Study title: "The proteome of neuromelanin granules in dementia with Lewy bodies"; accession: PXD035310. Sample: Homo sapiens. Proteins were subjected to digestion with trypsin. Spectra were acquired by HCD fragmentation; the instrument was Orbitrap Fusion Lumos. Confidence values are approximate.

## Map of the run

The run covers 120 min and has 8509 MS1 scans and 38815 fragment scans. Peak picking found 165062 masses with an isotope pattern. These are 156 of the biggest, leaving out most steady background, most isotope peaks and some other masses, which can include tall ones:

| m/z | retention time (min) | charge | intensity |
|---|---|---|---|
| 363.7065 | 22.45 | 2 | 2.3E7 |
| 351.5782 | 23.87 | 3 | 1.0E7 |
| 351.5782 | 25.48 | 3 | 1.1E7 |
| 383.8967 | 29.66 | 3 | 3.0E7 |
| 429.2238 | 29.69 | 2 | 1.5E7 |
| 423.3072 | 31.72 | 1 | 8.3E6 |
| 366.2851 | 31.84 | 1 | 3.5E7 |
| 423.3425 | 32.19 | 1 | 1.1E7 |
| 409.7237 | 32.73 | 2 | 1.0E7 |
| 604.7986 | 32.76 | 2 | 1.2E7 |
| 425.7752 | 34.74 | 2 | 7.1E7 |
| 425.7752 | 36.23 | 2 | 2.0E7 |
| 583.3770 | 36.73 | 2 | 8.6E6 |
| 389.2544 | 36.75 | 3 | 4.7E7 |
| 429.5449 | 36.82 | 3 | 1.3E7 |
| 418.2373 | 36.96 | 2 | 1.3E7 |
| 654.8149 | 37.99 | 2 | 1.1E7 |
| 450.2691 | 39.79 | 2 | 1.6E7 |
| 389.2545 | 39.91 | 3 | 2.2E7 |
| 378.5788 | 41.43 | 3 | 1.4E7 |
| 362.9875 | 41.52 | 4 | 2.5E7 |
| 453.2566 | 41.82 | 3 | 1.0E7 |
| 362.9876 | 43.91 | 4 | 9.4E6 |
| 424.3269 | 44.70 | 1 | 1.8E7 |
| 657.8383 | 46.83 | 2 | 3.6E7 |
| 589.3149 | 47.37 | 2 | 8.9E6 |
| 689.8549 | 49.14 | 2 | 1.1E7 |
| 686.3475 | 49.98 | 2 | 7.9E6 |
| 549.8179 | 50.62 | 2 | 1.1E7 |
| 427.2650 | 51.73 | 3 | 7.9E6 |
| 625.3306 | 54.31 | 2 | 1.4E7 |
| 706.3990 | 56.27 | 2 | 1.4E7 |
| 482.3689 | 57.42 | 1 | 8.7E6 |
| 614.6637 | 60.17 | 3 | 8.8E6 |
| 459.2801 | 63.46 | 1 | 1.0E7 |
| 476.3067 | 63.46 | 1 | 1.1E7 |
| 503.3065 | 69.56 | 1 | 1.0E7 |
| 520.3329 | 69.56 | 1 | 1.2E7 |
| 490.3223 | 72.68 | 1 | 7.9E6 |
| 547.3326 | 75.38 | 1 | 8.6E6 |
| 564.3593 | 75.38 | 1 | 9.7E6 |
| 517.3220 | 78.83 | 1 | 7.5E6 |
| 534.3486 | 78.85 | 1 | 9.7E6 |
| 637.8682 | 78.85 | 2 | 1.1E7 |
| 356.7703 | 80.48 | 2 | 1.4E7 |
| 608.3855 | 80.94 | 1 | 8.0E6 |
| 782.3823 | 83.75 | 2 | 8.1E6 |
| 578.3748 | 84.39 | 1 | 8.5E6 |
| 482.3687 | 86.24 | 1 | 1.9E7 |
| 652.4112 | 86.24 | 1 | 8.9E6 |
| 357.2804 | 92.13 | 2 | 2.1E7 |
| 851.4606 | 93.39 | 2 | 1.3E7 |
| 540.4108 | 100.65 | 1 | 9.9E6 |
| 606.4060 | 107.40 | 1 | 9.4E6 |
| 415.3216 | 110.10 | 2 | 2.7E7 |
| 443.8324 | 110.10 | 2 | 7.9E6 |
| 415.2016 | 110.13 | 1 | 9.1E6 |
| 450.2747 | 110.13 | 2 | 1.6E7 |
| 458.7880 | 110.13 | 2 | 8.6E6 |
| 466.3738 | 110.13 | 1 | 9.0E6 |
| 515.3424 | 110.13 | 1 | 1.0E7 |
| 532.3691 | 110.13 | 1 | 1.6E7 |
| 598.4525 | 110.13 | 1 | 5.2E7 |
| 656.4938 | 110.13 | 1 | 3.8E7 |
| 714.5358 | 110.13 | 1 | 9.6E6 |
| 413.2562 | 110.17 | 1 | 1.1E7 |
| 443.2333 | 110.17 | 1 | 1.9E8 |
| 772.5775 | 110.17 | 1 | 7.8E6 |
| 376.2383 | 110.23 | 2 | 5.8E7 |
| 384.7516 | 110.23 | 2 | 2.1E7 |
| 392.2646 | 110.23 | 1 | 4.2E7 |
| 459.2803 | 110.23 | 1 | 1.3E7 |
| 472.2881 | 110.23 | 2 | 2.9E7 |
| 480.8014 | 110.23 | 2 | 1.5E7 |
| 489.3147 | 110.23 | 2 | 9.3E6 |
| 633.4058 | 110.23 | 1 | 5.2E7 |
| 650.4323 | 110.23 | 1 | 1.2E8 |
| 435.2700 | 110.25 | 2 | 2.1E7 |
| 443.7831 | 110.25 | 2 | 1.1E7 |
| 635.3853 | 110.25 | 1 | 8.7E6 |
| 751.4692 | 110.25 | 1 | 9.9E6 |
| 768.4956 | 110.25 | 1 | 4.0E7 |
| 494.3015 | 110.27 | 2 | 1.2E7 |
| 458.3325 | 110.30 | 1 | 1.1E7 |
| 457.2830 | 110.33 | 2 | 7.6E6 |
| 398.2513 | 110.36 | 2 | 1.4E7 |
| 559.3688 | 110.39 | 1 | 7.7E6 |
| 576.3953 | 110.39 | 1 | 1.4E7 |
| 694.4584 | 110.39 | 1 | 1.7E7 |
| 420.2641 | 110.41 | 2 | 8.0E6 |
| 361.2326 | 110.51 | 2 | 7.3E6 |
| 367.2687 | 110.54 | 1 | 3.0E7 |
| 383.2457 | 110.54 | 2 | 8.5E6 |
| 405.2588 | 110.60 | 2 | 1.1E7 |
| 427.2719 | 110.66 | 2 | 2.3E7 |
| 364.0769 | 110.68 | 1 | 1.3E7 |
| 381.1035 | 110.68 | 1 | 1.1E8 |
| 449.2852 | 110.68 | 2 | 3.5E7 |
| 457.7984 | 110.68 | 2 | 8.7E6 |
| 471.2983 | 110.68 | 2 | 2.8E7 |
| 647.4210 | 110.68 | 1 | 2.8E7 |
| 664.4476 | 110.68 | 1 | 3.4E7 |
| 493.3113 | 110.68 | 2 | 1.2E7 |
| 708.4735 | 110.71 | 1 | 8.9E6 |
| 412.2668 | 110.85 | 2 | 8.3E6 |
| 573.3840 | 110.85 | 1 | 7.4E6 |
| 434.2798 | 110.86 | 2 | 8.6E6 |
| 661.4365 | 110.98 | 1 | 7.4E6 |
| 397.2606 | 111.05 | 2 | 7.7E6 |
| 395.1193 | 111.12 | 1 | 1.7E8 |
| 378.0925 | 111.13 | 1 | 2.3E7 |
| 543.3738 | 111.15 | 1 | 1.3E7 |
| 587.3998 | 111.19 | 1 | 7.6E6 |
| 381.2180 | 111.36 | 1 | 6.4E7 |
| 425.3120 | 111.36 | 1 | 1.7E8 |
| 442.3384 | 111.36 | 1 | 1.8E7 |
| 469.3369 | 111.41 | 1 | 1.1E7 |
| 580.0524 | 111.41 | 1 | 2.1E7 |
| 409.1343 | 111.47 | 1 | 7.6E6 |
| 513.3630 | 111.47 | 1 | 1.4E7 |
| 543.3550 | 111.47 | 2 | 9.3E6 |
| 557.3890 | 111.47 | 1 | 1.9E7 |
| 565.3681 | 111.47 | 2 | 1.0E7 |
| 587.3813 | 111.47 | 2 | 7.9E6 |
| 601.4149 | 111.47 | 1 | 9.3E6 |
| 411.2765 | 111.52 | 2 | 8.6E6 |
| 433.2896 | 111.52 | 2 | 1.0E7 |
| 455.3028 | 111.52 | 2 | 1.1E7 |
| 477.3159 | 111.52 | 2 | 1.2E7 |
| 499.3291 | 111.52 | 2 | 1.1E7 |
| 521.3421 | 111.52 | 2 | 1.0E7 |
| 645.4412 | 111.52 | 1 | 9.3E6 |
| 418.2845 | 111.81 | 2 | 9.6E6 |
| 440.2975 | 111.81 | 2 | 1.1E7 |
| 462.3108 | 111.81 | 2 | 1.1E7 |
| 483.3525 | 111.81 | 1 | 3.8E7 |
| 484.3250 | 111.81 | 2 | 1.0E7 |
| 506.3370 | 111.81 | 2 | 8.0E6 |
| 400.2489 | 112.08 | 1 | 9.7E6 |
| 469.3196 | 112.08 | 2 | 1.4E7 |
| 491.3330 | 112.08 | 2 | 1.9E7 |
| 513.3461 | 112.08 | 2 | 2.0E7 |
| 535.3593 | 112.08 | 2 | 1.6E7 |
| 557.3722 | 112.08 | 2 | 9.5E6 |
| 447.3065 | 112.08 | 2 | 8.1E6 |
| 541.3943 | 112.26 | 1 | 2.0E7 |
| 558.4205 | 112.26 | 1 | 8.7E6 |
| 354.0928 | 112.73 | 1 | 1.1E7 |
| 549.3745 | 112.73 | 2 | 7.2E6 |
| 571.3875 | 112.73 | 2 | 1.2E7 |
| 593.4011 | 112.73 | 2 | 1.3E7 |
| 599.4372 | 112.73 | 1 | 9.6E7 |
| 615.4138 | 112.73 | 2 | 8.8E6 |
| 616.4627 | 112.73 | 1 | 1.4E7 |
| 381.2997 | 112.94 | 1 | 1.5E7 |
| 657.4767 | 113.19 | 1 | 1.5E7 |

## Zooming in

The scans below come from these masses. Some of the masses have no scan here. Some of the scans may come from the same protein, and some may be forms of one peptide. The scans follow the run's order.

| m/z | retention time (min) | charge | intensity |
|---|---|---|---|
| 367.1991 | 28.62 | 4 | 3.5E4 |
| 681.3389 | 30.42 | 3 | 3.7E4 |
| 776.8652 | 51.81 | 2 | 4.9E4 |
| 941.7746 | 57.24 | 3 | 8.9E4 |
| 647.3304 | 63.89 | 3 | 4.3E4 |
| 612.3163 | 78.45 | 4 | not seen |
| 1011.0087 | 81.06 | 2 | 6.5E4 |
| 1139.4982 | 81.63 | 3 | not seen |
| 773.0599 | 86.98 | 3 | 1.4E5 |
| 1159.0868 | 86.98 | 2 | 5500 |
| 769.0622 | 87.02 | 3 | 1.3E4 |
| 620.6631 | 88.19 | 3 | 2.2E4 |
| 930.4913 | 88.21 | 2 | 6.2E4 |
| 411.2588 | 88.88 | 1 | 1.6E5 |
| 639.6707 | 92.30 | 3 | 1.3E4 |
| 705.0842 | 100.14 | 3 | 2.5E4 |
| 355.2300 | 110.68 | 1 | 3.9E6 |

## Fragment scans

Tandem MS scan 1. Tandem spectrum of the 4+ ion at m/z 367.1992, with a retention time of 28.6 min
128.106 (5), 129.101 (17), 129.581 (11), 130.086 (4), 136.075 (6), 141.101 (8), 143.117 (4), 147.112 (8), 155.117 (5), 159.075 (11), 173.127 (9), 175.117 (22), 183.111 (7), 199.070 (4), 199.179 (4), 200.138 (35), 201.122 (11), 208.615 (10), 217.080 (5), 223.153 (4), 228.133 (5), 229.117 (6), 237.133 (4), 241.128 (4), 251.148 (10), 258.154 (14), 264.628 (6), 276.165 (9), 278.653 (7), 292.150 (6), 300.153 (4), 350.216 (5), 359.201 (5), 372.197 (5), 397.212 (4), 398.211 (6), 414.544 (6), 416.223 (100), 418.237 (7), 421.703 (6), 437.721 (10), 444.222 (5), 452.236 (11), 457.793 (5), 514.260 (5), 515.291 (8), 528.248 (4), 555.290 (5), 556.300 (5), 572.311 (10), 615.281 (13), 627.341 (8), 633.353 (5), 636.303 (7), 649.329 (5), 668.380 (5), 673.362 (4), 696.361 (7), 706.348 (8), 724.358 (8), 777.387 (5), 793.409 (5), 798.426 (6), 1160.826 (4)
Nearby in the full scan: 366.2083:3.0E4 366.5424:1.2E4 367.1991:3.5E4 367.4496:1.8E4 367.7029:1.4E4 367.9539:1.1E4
Sequence: none found

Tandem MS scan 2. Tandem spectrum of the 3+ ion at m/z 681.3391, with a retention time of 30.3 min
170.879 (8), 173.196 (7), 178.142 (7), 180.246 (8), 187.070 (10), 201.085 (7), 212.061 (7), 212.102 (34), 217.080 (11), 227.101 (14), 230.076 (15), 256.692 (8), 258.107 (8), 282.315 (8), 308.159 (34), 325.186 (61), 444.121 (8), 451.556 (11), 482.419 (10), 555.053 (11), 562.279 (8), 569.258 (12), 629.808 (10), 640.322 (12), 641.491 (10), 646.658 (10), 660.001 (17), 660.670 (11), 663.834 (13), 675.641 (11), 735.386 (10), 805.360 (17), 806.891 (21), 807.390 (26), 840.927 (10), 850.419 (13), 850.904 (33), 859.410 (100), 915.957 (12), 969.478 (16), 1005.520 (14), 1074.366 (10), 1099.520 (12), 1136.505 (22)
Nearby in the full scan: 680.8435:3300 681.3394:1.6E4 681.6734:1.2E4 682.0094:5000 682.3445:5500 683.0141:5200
Sequence: NPLPSKETIEQEK[+57.0215]QAGES - unlikely; else NPLPSKETIEQE[+57.0215]KQAGES - unlikely
Ions assigned under the best match:
170.879 8 unknown
173.196 7 unknown
178.142 7 unknown
180.246 8 unknown
187.070 10 int(GE)
201.085 7 unknown
212.061 7 unknown
212.102 34 b2+
217.080 11 y2-H2O+
227.101 14 unknown
230.076 15 unknown
256.692 8 unknown
258.107 8 int(EQ)
282.315 8 unknown
308.159 34 b3-NH3+
325.186 61 b3+
444.121 8 unknown
451.556 11 unknown
482.419 10 unknown
555.053 11 unknown
562.279 8 unknown
569.258 12 unknown
629.808 10 unknown
640.322 12 unknown
641.491 10 unknown
646.658 10 unknown
660.001 17 unknown
660.670 11 unknown
663.834 13 unknown
675.641 11 unknown
735.386 10 unknown
805.360 17 y7+
806.891 21 unknown
807.390 26 unknown
840.927 10 unknown
850.419 13 b8-NH3+
850.904 33 y15-NH3++
859.410 100 y15++
915.957 12 y16++
969.478 16 unknown
1005.520 14 unknown
1074.366 10 unknown
1099.520 12 unknown
1136.505 22 unknown

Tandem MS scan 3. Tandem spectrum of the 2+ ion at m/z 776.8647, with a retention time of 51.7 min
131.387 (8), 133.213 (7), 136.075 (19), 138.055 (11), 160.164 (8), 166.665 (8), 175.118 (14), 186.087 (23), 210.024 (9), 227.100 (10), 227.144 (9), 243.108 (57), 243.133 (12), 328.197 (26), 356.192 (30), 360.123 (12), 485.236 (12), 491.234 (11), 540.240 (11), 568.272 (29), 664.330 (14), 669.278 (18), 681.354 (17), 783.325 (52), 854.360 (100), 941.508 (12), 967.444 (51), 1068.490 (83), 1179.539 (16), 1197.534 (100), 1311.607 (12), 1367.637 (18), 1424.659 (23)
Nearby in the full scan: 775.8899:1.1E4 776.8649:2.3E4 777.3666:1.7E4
Sequence: [+57.0215]-AGGIETIANEYSDR - probable
Ions assigned:
131.387 8 unknown
133.213 7 unknown
136.075 19 imm. Y
138.055 11 unknown
160.164 8 unknown
166.665 8 unknown
175.118 14 y1+
186.087 23 b2+
210.024 9 unknown
227.100 10 unknown
227.144 9 unknown
243.108 57 b3+
243.133 12 int(IE)
328.197 26 a4+
356.192 30 b4+
360.123 12 unknown
485.236 12 b5+
491.234 11 unknown
540.240 11 y4+
568.272 29 b6-H2O+
664.330 14 unknown
669.278 18 y5+
681.354 17 b7-H2O+
783.325 52 y6+
854.360 100 y7+
941.508 12 unknown
967.444 51 y8+
1068.490 83 y9+
1179.539 16 unknown
1197.534 100 y10+
1311.607 12 unknown
1367.637 18 y12+
1424.659 23 y13+

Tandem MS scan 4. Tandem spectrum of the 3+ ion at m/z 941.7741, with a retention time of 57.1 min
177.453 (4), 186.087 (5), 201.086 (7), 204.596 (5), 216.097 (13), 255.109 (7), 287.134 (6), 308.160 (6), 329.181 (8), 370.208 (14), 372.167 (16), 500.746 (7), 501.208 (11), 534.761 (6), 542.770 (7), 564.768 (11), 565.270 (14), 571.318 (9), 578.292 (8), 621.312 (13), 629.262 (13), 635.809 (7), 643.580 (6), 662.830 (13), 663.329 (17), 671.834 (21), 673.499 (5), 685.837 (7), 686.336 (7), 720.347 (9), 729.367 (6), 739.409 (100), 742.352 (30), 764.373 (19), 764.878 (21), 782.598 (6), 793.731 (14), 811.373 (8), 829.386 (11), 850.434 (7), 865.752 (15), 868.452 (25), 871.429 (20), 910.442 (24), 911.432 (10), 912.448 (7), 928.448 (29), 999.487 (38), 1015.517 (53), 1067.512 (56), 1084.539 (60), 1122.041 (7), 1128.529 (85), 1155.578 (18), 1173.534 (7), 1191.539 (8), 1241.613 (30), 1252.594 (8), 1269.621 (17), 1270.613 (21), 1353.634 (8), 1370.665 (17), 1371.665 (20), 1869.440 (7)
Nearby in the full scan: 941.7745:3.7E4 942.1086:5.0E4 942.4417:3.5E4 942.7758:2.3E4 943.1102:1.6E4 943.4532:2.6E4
Sequence: PEDVLDDDDAGSAPLKSSGQHQNDKGK - possible; else [+57.0215]-KPEDVLDDDDAGSAPLKSSGQHQNDK - unlikely
Ions assigned under the best match:
177.453 4 unknown
186.087 5 unknown
201.086 7 unknown
204.596 5 unknown
216.097 13 unknown
255.109 7 unknown
287.134 6 unknown
308.160 6 unknown
329.181 8 unknown
370.208 14 unknown
372.167 16 unknown
500.746 7 unknown
501.208 11 unknown
534.761 6 unknown
542.770 7 unknown
564.768 11 unknown
565.270 14 unknown
571.318 9 unknown
578.292 8 unknown
621.312 13 unknown
629.262 13 unknown
635.809 7 unknown
643.580 6 unknown
662.830 13 unknown
663.329 17 unknown
671.834 21 unknown
673.499 5 unknown
685.837 7 unknown
686.336 7 unknown
720.347 9 unknown
729.367 6 unknown
739.409 100 unknown
742.352 30 unknown
764.373 19 unknown
764.878 21 unknown
782.598 6 unknown
793.731 14 unknown
811.373 8 b16-NH3++
829.386 11 unknown
850.434 7 unknown
865.752 15 unknown
868.452 25 unknown
871.429 20 unknown
910.442 24 unknown
911.432 10 unknown
912.448 7 unknown
928.448 29 unknown
999.487 38 unknown
1015.517 53 unknown
1067.512 56 unknown
1084.539 60 unknown
1122.041 7 unknown
1128.529 85 unknown
1155.578 18 unknown
1173.534 7 unknown
1191.539 8 unknown
1241.613 30 y24++
1252.594 8 unknown
1269.621 17 unknown
1270.613 21 unknown
1353.634 8 unknown
1370.665 17 unknown
1371.665 20 unknown
1869.440 7 unknown

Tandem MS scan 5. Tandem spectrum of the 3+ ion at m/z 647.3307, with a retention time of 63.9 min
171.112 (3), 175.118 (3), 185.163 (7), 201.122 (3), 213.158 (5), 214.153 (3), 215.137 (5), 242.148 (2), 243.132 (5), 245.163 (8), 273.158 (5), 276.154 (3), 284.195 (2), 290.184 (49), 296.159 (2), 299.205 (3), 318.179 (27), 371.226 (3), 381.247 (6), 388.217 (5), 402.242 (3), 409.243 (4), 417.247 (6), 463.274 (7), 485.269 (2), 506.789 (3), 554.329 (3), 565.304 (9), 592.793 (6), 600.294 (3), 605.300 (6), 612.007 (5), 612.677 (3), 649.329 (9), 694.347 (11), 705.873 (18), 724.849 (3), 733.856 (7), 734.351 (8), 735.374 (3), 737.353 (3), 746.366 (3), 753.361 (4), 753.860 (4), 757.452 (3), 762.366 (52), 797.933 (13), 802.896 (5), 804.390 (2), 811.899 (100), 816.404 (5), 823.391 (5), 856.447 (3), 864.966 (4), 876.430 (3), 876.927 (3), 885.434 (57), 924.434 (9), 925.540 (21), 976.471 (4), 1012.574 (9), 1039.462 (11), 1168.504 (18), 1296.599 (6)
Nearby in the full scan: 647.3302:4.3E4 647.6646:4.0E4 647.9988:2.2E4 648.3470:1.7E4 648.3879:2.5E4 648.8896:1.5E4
Sequence: [+57.0215]-IFVGGIKEDTEEYNLR - probable
Ions assigned:
171.112 3 b1+
175.118 3 y1+
185.163 7 unknown
201.122 3 unknown
213.158 5 unknown
214.153 3 unknown
215.137 5 unknown
242.148 2 unknown
243.132 5 unknown
245.163 8 unknown
273.158 5 unknown
276.154 3 unknown
284.195 2 unknown
290.184 49 a2+
296.159 2 unknown
299.205 3 int(GIK)
318.179 27 b2+
371.226 3 int(IKE)
381.247 6 unknown
388.217 5 unknown
402.242 3 y3+
409.243 4 unknown
417.247 6 b3+
463.274 7 unknown
485.269 2 unknown
506.789 3 unknown
554.329 3 unknown
565.304 9 y4+
592.793 6 unknown
600.294 3 unknown
605.300 6 unknown
612.007 5 unknown
612.677 3 unknown
649.329 9 unknown
694.347 11 y5+
705.873 18 unknown
724.849 3 y12-H2O++
733.856 7 y12++
734.351 8 y12++ M+1
735.374 3 unknown
737.353 3 unknown
746.366 3 unknown
753.361 4 y13-H2O++
753.860 4 y13-H2O++ M+1
757.452 3 unknown
762.366 52 y13++
797.933 13 unknown
802.896 5 y14-H2O++
804.390 2 unknown
811.899 100 y14++
816.404 5 unknown
823.391 5 y6+
856.447 3 unknown
864.966 4 unknown
876.430 3 y15-H2O++
876.927 3 y15-NH3++
885.434 57 y15++
924.434 9 y7+
925.540 21 unknown
976.471 4 unknown
1012.574 9 unknown
1039.462 11 y8+
1168.504 18 y9+
1296.599 6 y10+

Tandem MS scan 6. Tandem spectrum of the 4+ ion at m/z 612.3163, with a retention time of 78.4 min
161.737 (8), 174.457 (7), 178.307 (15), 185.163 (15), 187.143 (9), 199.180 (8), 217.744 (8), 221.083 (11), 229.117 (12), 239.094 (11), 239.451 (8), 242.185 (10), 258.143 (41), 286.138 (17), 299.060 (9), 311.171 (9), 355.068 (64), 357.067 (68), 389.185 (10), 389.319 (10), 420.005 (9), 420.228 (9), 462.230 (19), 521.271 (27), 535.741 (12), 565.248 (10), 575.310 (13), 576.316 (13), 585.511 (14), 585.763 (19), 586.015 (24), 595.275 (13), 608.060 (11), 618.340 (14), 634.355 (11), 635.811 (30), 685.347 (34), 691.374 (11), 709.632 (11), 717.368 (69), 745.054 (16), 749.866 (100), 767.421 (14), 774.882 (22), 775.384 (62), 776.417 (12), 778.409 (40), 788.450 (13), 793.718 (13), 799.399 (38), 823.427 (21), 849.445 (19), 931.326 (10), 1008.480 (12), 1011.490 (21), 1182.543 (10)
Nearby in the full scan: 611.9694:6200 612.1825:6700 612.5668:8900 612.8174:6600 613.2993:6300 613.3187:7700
Sequence: KAYWQVHLDQ[+0.9840]VEVASGLTLC[+57.0215]K - likely; else KAYWQ[+0.9840]VHLDQVEVASGLTLC[+57.0215]K - unlikely
Ions assigned under the best match:
161.737 8 unknown
174.457 7 unknown
178.307 15 unknown
185.163 15 unknown
187.143 9 unknown
199.180 8 unknown
217.744 8 unknown
221.083 11 unknown
229.117 12 unknown
239.094 11 unknown
239.451 8 unknown
242.185 10 unknown
258.143 41 int(VAS)
286.138 17 unknown
299.060 9 unknown
311.171 9 unknown
355.068 64 unknown
357.067 68 unknown
389.185 10 unknown
389.319 10 unknown
420.005 9 unknown
420.228 9 y3+
462.230 19 unknown
521.271 27 y4+
535.741 12 unknown
565.248 10 unknown
575.310 13 unknown
576.316 13 unknown
585.511 14 unknown
585.763 19 unknown
586.015 24 unknown
595.275 13 unknown
608.060 11 p-NH3++++
618.340 14 unknown
634.355 11 y5+
635.811 30 b10++
685.347 34 b11++
691.374 11 y6+
709.632 11 unknown
717.368 69 unknown
745.054 16 unknown
749.866 100 b12++
767.421 14 unknown
774.882 22 unknown
775.384 62 unknown
776.417 12 unknown
778.409 40 y7+
788.450 13 unknown
793.718 13 unknown
799.399 38 b13++
823.427 21 unknown
849.445 19 y8+
931.326 10 unknown
1008.480 12 unknown
1011.490 21 unknown
1182.543 10 unknown

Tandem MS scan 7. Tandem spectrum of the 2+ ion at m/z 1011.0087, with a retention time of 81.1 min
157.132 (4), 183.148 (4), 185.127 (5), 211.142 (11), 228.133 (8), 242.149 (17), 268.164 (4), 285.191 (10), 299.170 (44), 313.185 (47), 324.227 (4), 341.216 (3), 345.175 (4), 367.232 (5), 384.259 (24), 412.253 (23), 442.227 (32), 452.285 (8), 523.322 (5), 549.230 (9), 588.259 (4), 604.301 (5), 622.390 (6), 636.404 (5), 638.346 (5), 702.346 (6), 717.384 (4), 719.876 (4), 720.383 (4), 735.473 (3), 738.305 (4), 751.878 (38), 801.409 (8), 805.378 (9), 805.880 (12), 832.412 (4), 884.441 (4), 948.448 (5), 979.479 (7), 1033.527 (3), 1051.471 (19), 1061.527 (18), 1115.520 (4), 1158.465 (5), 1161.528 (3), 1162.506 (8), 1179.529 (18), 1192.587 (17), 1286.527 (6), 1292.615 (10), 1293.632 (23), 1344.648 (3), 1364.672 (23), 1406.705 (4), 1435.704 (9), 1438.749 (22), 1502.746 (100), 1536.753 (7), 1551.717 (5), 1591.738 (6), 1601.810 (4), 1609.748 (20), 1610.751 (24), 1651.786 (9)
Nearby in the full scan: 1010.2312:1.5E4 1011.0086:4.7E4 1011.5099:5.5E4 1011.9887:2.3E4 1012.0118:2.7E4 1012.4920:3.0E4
Sequence: not identified

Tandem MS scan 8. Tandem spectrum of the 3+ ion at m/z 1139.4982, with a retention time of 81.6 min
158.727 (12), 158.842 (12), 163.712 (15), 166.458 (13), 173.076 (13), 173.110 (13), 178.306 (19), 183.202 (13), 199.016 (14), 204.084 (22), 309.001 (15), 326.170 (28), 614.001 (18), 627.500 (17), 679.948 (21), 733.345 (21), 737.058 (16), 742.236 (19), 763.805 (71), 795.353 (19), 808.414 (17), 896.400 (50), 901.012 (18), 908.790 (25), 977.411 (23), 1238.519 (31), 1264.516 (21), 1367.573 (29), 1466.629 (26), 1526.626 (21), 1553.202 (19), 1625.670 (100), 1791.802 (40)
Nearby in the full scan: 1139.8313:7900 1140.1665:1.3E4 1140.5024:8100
Sequence: [+57.0215]-APKPEDIDEEDDDVPDLVENFDEASKNEAN - unlikely; else APK[+57.0215]PEDIDEEDDDVPDLVENFDEASKNEAN - unlikely; else APKPED[+57.0215]IDEEDDDVPDLVENFDEASKNEAN - unlikely
Ions assigned under the best match:
158.727 12 unknown
158.842 12 unknown
163.712 15 unknown
166.458 13 unknown
173.076 13 unknown
173.110 13 unknown
178.306 19 unknown
183.202 13 unknown
199.016 14 unknown
204.084 22 unknown
309.001 15 unknown
326.170 28 int(PDL)
614.001 18 unknown
627.500 17 unknown
679.948 21 unknown
733.345 21 y7+
737.058 16 unknown
742.236 19 unknown
763.805 71 b13++
795.353 19 unknown
808.414 17 b7+
896.400 50 y16++
901.012 18 unknown
908.790 25 unknown
977.411 23 y9+
1238.519 31 y11+
1264.516 21 unknown
1367.573 29 y12+
1466.629 26 y13+
1526.626 21 unknown
1553.202 19 unknown
1625.670 100 b14+
1791.802 40 y16+

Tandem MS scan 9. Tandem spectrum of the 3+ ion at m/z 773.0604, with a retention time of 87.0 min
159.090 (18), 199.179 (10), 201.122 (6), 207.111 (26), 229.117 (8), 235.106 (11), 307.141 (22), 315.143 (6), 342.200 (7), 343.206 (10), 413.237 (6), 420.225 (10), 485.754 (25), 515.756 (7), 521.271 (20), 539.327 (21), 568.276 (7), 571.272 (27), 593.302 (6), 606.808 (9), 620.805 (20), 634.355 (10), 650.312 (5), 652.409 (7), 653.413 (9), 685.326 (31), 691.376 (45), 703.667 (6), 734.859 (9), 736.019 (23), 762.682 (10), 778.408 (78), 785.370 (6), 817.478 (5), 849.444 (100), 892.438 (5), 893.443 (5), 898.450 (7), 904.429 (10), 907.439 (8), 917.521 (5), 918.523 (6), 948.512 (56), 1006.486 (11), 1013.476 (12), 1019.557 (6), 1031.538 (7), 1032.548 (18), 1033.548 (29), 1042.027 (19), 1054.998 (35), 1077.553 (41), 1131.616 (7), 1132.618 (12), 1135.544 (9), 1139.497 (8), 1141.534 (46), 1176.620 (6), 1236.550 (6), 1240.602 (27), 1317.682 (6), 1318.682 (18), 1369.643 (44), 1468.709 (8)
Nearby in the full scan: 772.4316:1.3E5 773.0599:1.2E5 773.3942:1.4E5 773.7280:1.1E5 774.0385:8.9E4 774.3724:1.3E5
Sequence: AYWQVHLDQVEVASGLTLC[+57.0215]K - confident
Ions assigned:
159.090 18 imm. W
199.179 10 unknown
201.122 6 int(LD-CO)
207.111 26 a2+
229.117 8 int(LD)
235.106 11 b2+
307.141 22 y2+
315.143 6 int(WQ)
342.200 7 unknown
343.206 10 unknown
413.237 6 unknown
420.225 10 y3+
485.754 25 unknown
515.756 7 unknown
521.271 20 y4+
539.327 21 unknown
568.276 7 unknown
571.272 27 b9++
593.302 6 unknown
606.808 9 unknown
620.805 20 b10++
634.355 10 y5+
650.312 5 unknown
652.409 7 unknown
653.413 9 unknown
685.326 31 b11++
691.376 45 y6+
703.667 6 unknown
734.859 9 b12++
736.019 23 unknown
762.682 10 unknown
778.408 78 y7+
785.370 6 b6+
817.478 5 unknown
849.444 100 y8+
892.438 5 unknown
893.443 5 unknown
898.450 7 b7+
904.429 10 unknown
907.439 8 unknown
917.521 5 unknown
918.523 6 unknown
948.512 56 y9+
1006.486 11 unknown
1013.476 12 b8+
1019.557 6 unknown
1031.538 7 unknown
1032.548 18 unknown
1033.548 29 unknown
1042.027 19 y18++
1054.998 35 unknown
1077.553 41 y10+
1131.616 7 unknown
1132.618 12 unknown
1135.544 9 unknown
1139.497 8 unknown
1141.534 46 b9+
1176.620 6 y11+
1236.550 6 unknown
1240.602 27 b10+
1317.682 6 unknown
1318.682 18 unknown
1369.643 44 b11+
1468.709 8 b12+
Another precursor seems to contribute: LLDAVDTYIPVPAR (2+, m/z 771.93): 342.200 = b3+, 343.206 = y3+, 413.237 = b4+, 539.327 = y5+, 652.409 = y6+, 1031.538 = y9+

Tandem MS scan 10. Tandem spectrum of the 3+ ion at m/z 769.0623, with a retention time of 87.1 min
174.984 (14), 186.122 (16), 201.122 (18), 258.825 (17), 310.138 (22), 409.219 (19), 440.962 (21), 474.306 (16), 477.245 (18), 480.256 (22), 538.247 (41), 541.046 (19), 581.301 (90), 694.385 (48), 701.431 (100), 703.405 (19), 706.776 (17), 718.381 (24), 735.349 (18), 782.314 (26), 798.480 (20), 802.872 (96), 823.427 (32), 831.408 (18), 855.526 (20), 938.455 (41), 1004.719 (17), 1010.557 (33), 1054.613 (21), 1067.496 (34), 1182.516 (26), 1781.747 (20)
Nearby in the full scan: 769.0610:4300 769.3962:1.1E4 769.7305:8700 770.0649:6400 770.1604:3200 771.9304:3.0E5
Sequence: KVFVGGLPPDIDEDEITASFR - confident
Ions assigned:
174.984 14 unknown
186.122 16 unknown
201.122 18 unknown
258.825 17 unknown
310.138 22 int(PPD)
409.219 19 y3+
440.962 21 unknown
474.306 16 b4+
477.245 18 unknown
480.256 22 y4+
538.247 41 int(PPDID)
541.046 19 unknown
581.301 90 y5+
694.385 48 y6+
701.431 100 b7+
703.405 19 unknown
706.776 17 unknown
718.381 24 unknown
735.349 18 unknown
782.314 26 unknown
798.480 20 b8+
802.872 96 y14++
823.427 32 y7+
831.408 18 unknown
855.526 20 unknown
938.455 41 y8+
1004.719 17 unknown
1010.557 33 b10+
1054.613 21 unknown
1067.496 34 y9+
1182.516 26 y10+
1781.747 20 unknown

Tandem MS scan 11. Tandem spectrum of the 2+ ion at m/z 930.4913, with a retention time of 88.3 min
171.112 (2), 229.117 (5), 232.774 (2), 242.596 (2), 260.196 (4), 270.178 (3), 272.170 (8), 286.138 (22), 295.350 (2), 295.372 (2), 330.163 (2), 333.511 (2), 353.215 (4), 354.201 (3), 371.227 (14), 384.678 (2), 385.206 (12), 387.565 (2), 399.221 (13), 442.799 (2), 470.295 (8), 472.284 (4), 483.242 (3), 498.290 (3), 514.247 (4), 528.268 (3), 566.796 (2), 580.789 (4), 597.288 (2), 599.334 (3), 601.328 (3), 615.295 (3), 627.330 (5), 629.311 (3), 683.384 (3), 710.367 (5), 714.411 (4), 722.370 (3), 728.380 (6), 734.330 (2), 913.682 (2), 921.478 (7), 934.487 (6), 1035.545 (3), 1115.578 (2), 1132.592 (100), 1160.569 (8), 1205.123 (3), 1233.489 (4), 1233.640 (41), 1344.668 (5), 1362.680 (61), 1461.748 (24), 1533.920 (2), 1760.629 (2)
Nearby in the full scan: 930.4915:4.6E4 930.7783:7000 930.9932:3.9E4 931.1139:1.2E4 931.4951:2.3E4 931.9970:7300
Sequence: LDGLVETPTGYIESLPR - confident
Ions assigned:
171.112 2 int(GL)
229.117 5 b2+
232.774 2 unknown
242.596 2 unknown
260.196 4 unknown
270.178 3 int(GLV)
272.170 8 y2+
286.138 22 b3+
295.350 2 unknown
295.372 2 unknown
330.163 2 int(VET)
333.511 2 unknown
353.215 4 unknown
354.201 3 unknown
371.227 14 a4+
384.678 2 unknown
385.206 12 int(DGLV)
387.565 2 unknown
399.221 13 b4+
442.799 2 unknown
470.295 8 a5+
472.284 4 y4+
483.242 3 unknown
498.290 3 b5+
514.247 4 unknown
528.268 3 unknown
566.796 2 y10++
580.789 4 unknown
597.288 2 unknown
599.334 3 a6+
601.328 3 y5+
615.295 3 unknown
627.330 5 b6+
629.311 3 unknown
683.384 3 unknown
710.367 5 b7-H2O+
714.411 4 y6+
722.370 3 y13-H2O++
728.380 6 b7+
734.330 2 unknown
913.682 2 unknown
921.478 7 p-H2O++
934.487 6 y8+
1035.545 3 y9+
1115.578 2 unknown
1132.592 100 y10+
1160.569 8 unknown
1205.123 3 unknown
1233.489 4 unknown
1233.640 41 y11+
1344.668 5 y12-H2O+
1362.680 61 y12+
1461.748 24 y13+
1533.920 2 unknown
1760.629 2 unknown

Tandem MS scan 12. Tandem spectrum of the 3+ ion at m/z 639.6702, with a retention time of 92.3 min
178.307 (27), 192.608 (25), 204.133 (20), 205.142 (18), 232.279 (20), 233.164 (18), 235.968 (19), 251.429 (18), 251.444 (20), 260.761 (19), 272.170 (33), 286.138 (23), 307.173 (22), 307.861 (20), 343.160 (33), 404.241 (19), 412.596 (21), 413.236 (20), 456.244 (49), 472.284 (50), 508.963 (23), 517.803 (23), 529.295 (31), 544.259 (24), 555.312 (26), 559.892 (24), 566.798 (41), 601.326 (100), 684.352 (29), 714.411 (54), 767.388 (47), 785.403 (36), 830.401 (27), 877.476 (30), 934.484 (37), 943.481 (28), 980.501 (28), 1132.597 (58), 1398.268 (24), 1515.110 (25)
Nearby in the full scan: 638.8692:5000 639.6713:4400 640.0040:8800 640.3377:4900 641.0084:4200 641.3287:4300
Compared with scan 11, the neutral mass is about 57.02 Da heavier. Shared peaks include scan 11's y2+, y4+, y5+, y6+, y8+, y10+ and y10++. Moved by the same mass: scan 11's b2+ to 286.138, b3+ to 343.160, b4+ to 456.244, b5+ to 555.312, b6+ to 684.352.
Sequence: [+57.0215]-LDGLVETPTGYIESLPR - likely
Ions assigned:
178.307 27 unknown
192.608 25 unknown
204.133 20 unknown
205.142 18 unknown
232.279 20 unknown
233.164 18 unknown
235.968 19 unknown
251.429 18 unknown
251.444 20 unknown
260.761 19 unknown
272.170 33 y2+
286.138 23 b2+
307.173 22 unknown
307.861 20 unknown
343.160 33 b3+
404.241 19 unknown
412.596 21 unknown
413.236 20 unknown
456.244 49 b4+
472.284 50 y4+
508.963 23 unknown
517.803 23 unknown
529.295 31 unknown
544.259 24 unknown
555.312 26 b5+
559.892 24 unknown
566.798 41 y10++
601.326 100 y5+
684.352 29 b6+
714.411 54 y6+
767.388 47 b7-H2O+
785.403 36 b7+
830.401 27 unknown
877.476 30 y7+
934.484 37 y8+
943.481 28 unknown
980.501 28 unknown
1132.597 58 y10+
1398.268 24 unknown
1515.110 25 unknown

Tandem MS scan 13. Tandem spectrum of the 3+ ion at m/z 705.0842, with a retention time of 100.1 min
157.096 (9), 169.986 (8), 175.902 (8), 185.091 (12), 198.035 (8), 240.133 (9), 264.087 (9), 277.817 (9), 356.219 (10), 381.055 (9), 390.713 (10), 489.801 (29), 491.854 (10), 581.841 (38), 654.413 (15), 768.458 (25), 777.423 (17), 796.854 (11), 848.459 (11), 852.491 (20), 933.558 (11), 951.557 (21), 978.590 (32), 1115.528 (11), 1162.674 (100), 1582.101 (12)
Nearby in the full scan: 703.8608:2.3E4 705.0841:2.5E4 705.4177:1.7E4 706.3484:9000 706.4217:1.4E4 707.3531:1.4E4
Sequence: AVGVGVGVGVGVPSPLNPISPLK - possible
Ions assigned:
157.096 9 int(VG)
169.986 8 unknown
175.902 8 unknown
185.091 12 int(PS)
198.035 8 unknown
240.133 9 unknown
264.087 9 unknown
277.817 9 unknown
356.219 10 unknown
381.055 9 unknown
390.713 10 unknown
489.801 29 y9++
491.854 10 unknown
581.841 38 y11++
654.413 15 y6+
768.458 25 y7+
777.423 17 unknown
796.854 11 unknown
848.459 11 unknown
852.491 20 b11+
933.558 11 unknown
951.557 21 b12+
978.590 32 y9+
1115.528 11 unknown
1162.674 100 y11+
1582.101 12 unknown

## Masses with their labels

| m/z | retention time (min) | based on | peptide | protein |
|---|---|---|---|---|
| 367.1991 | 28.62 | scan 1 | unlabelled | - |
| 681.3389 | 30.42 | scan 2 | NPLPSKETIEQEK[+57.0215]QAGES (only a guess) | TMSB4X, if the peptide is right |
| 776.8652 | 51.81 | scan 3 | [+57.0215]-AGGIETIANEYSDR | HSPA4 |
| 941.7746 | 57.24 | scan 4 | PEDVLDDDDAGSAPLKSSGQHQNDKGK (only a guess) | - |
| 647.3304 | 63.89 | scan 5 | [+57.0215]-IFVGGIKEDTEEYNLR | HNRNPA3 |
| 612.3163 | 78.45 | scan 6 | KAYWQVHLDQ[+0.9840]VEVASGLTLC[+57.0215]K (site uncertain) | CTSD |
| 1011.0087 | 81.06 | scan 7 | unlabelled | - |
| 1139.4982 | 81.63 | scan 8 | [+57.0215]-APKPEDIDEEDDDVPDLVENFDEASKNEAN (only a guess) | BTF3L4, if the peptide is right |
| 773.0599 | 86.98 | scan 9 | AYWQVHLDQVEVASGLTLC[+57.0215]K | CTSD |
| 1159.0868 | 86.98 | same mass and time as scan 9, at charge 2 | AYWQVHLDQVEVASGLTLC[+57.0215]K | CTSD |
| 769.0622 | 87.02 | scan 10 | KVFVGGLPPDIDEDEITASFR | CPEB3 (or a close relative) |
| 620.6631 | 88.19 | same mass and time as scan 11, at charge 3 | LDGLVETPTGYIESLPR | NAP1L1 |
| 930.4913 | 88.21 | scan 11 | LDGLVETPTGYIESLPR | NAP1L1 |
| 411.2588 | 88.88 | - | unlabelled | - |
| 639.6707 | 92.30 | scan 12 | [+57.0215]-LDGLVETPTGYIESLPR (uncertain) | NAP1L1, if the peptide is right |
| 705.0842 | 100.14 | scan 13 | AVGVGVGVGVGVPSPLNPISPLK (uncertain) | CPEB3 (or a close relative), if the peptide is right |
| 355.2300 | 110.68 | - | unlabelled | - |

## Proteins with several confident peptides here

- Scans 6 and 9: 2 peptides of Cathepsin D (CTSD, P07339). These scans cover residues 267-287 of its 412 residues.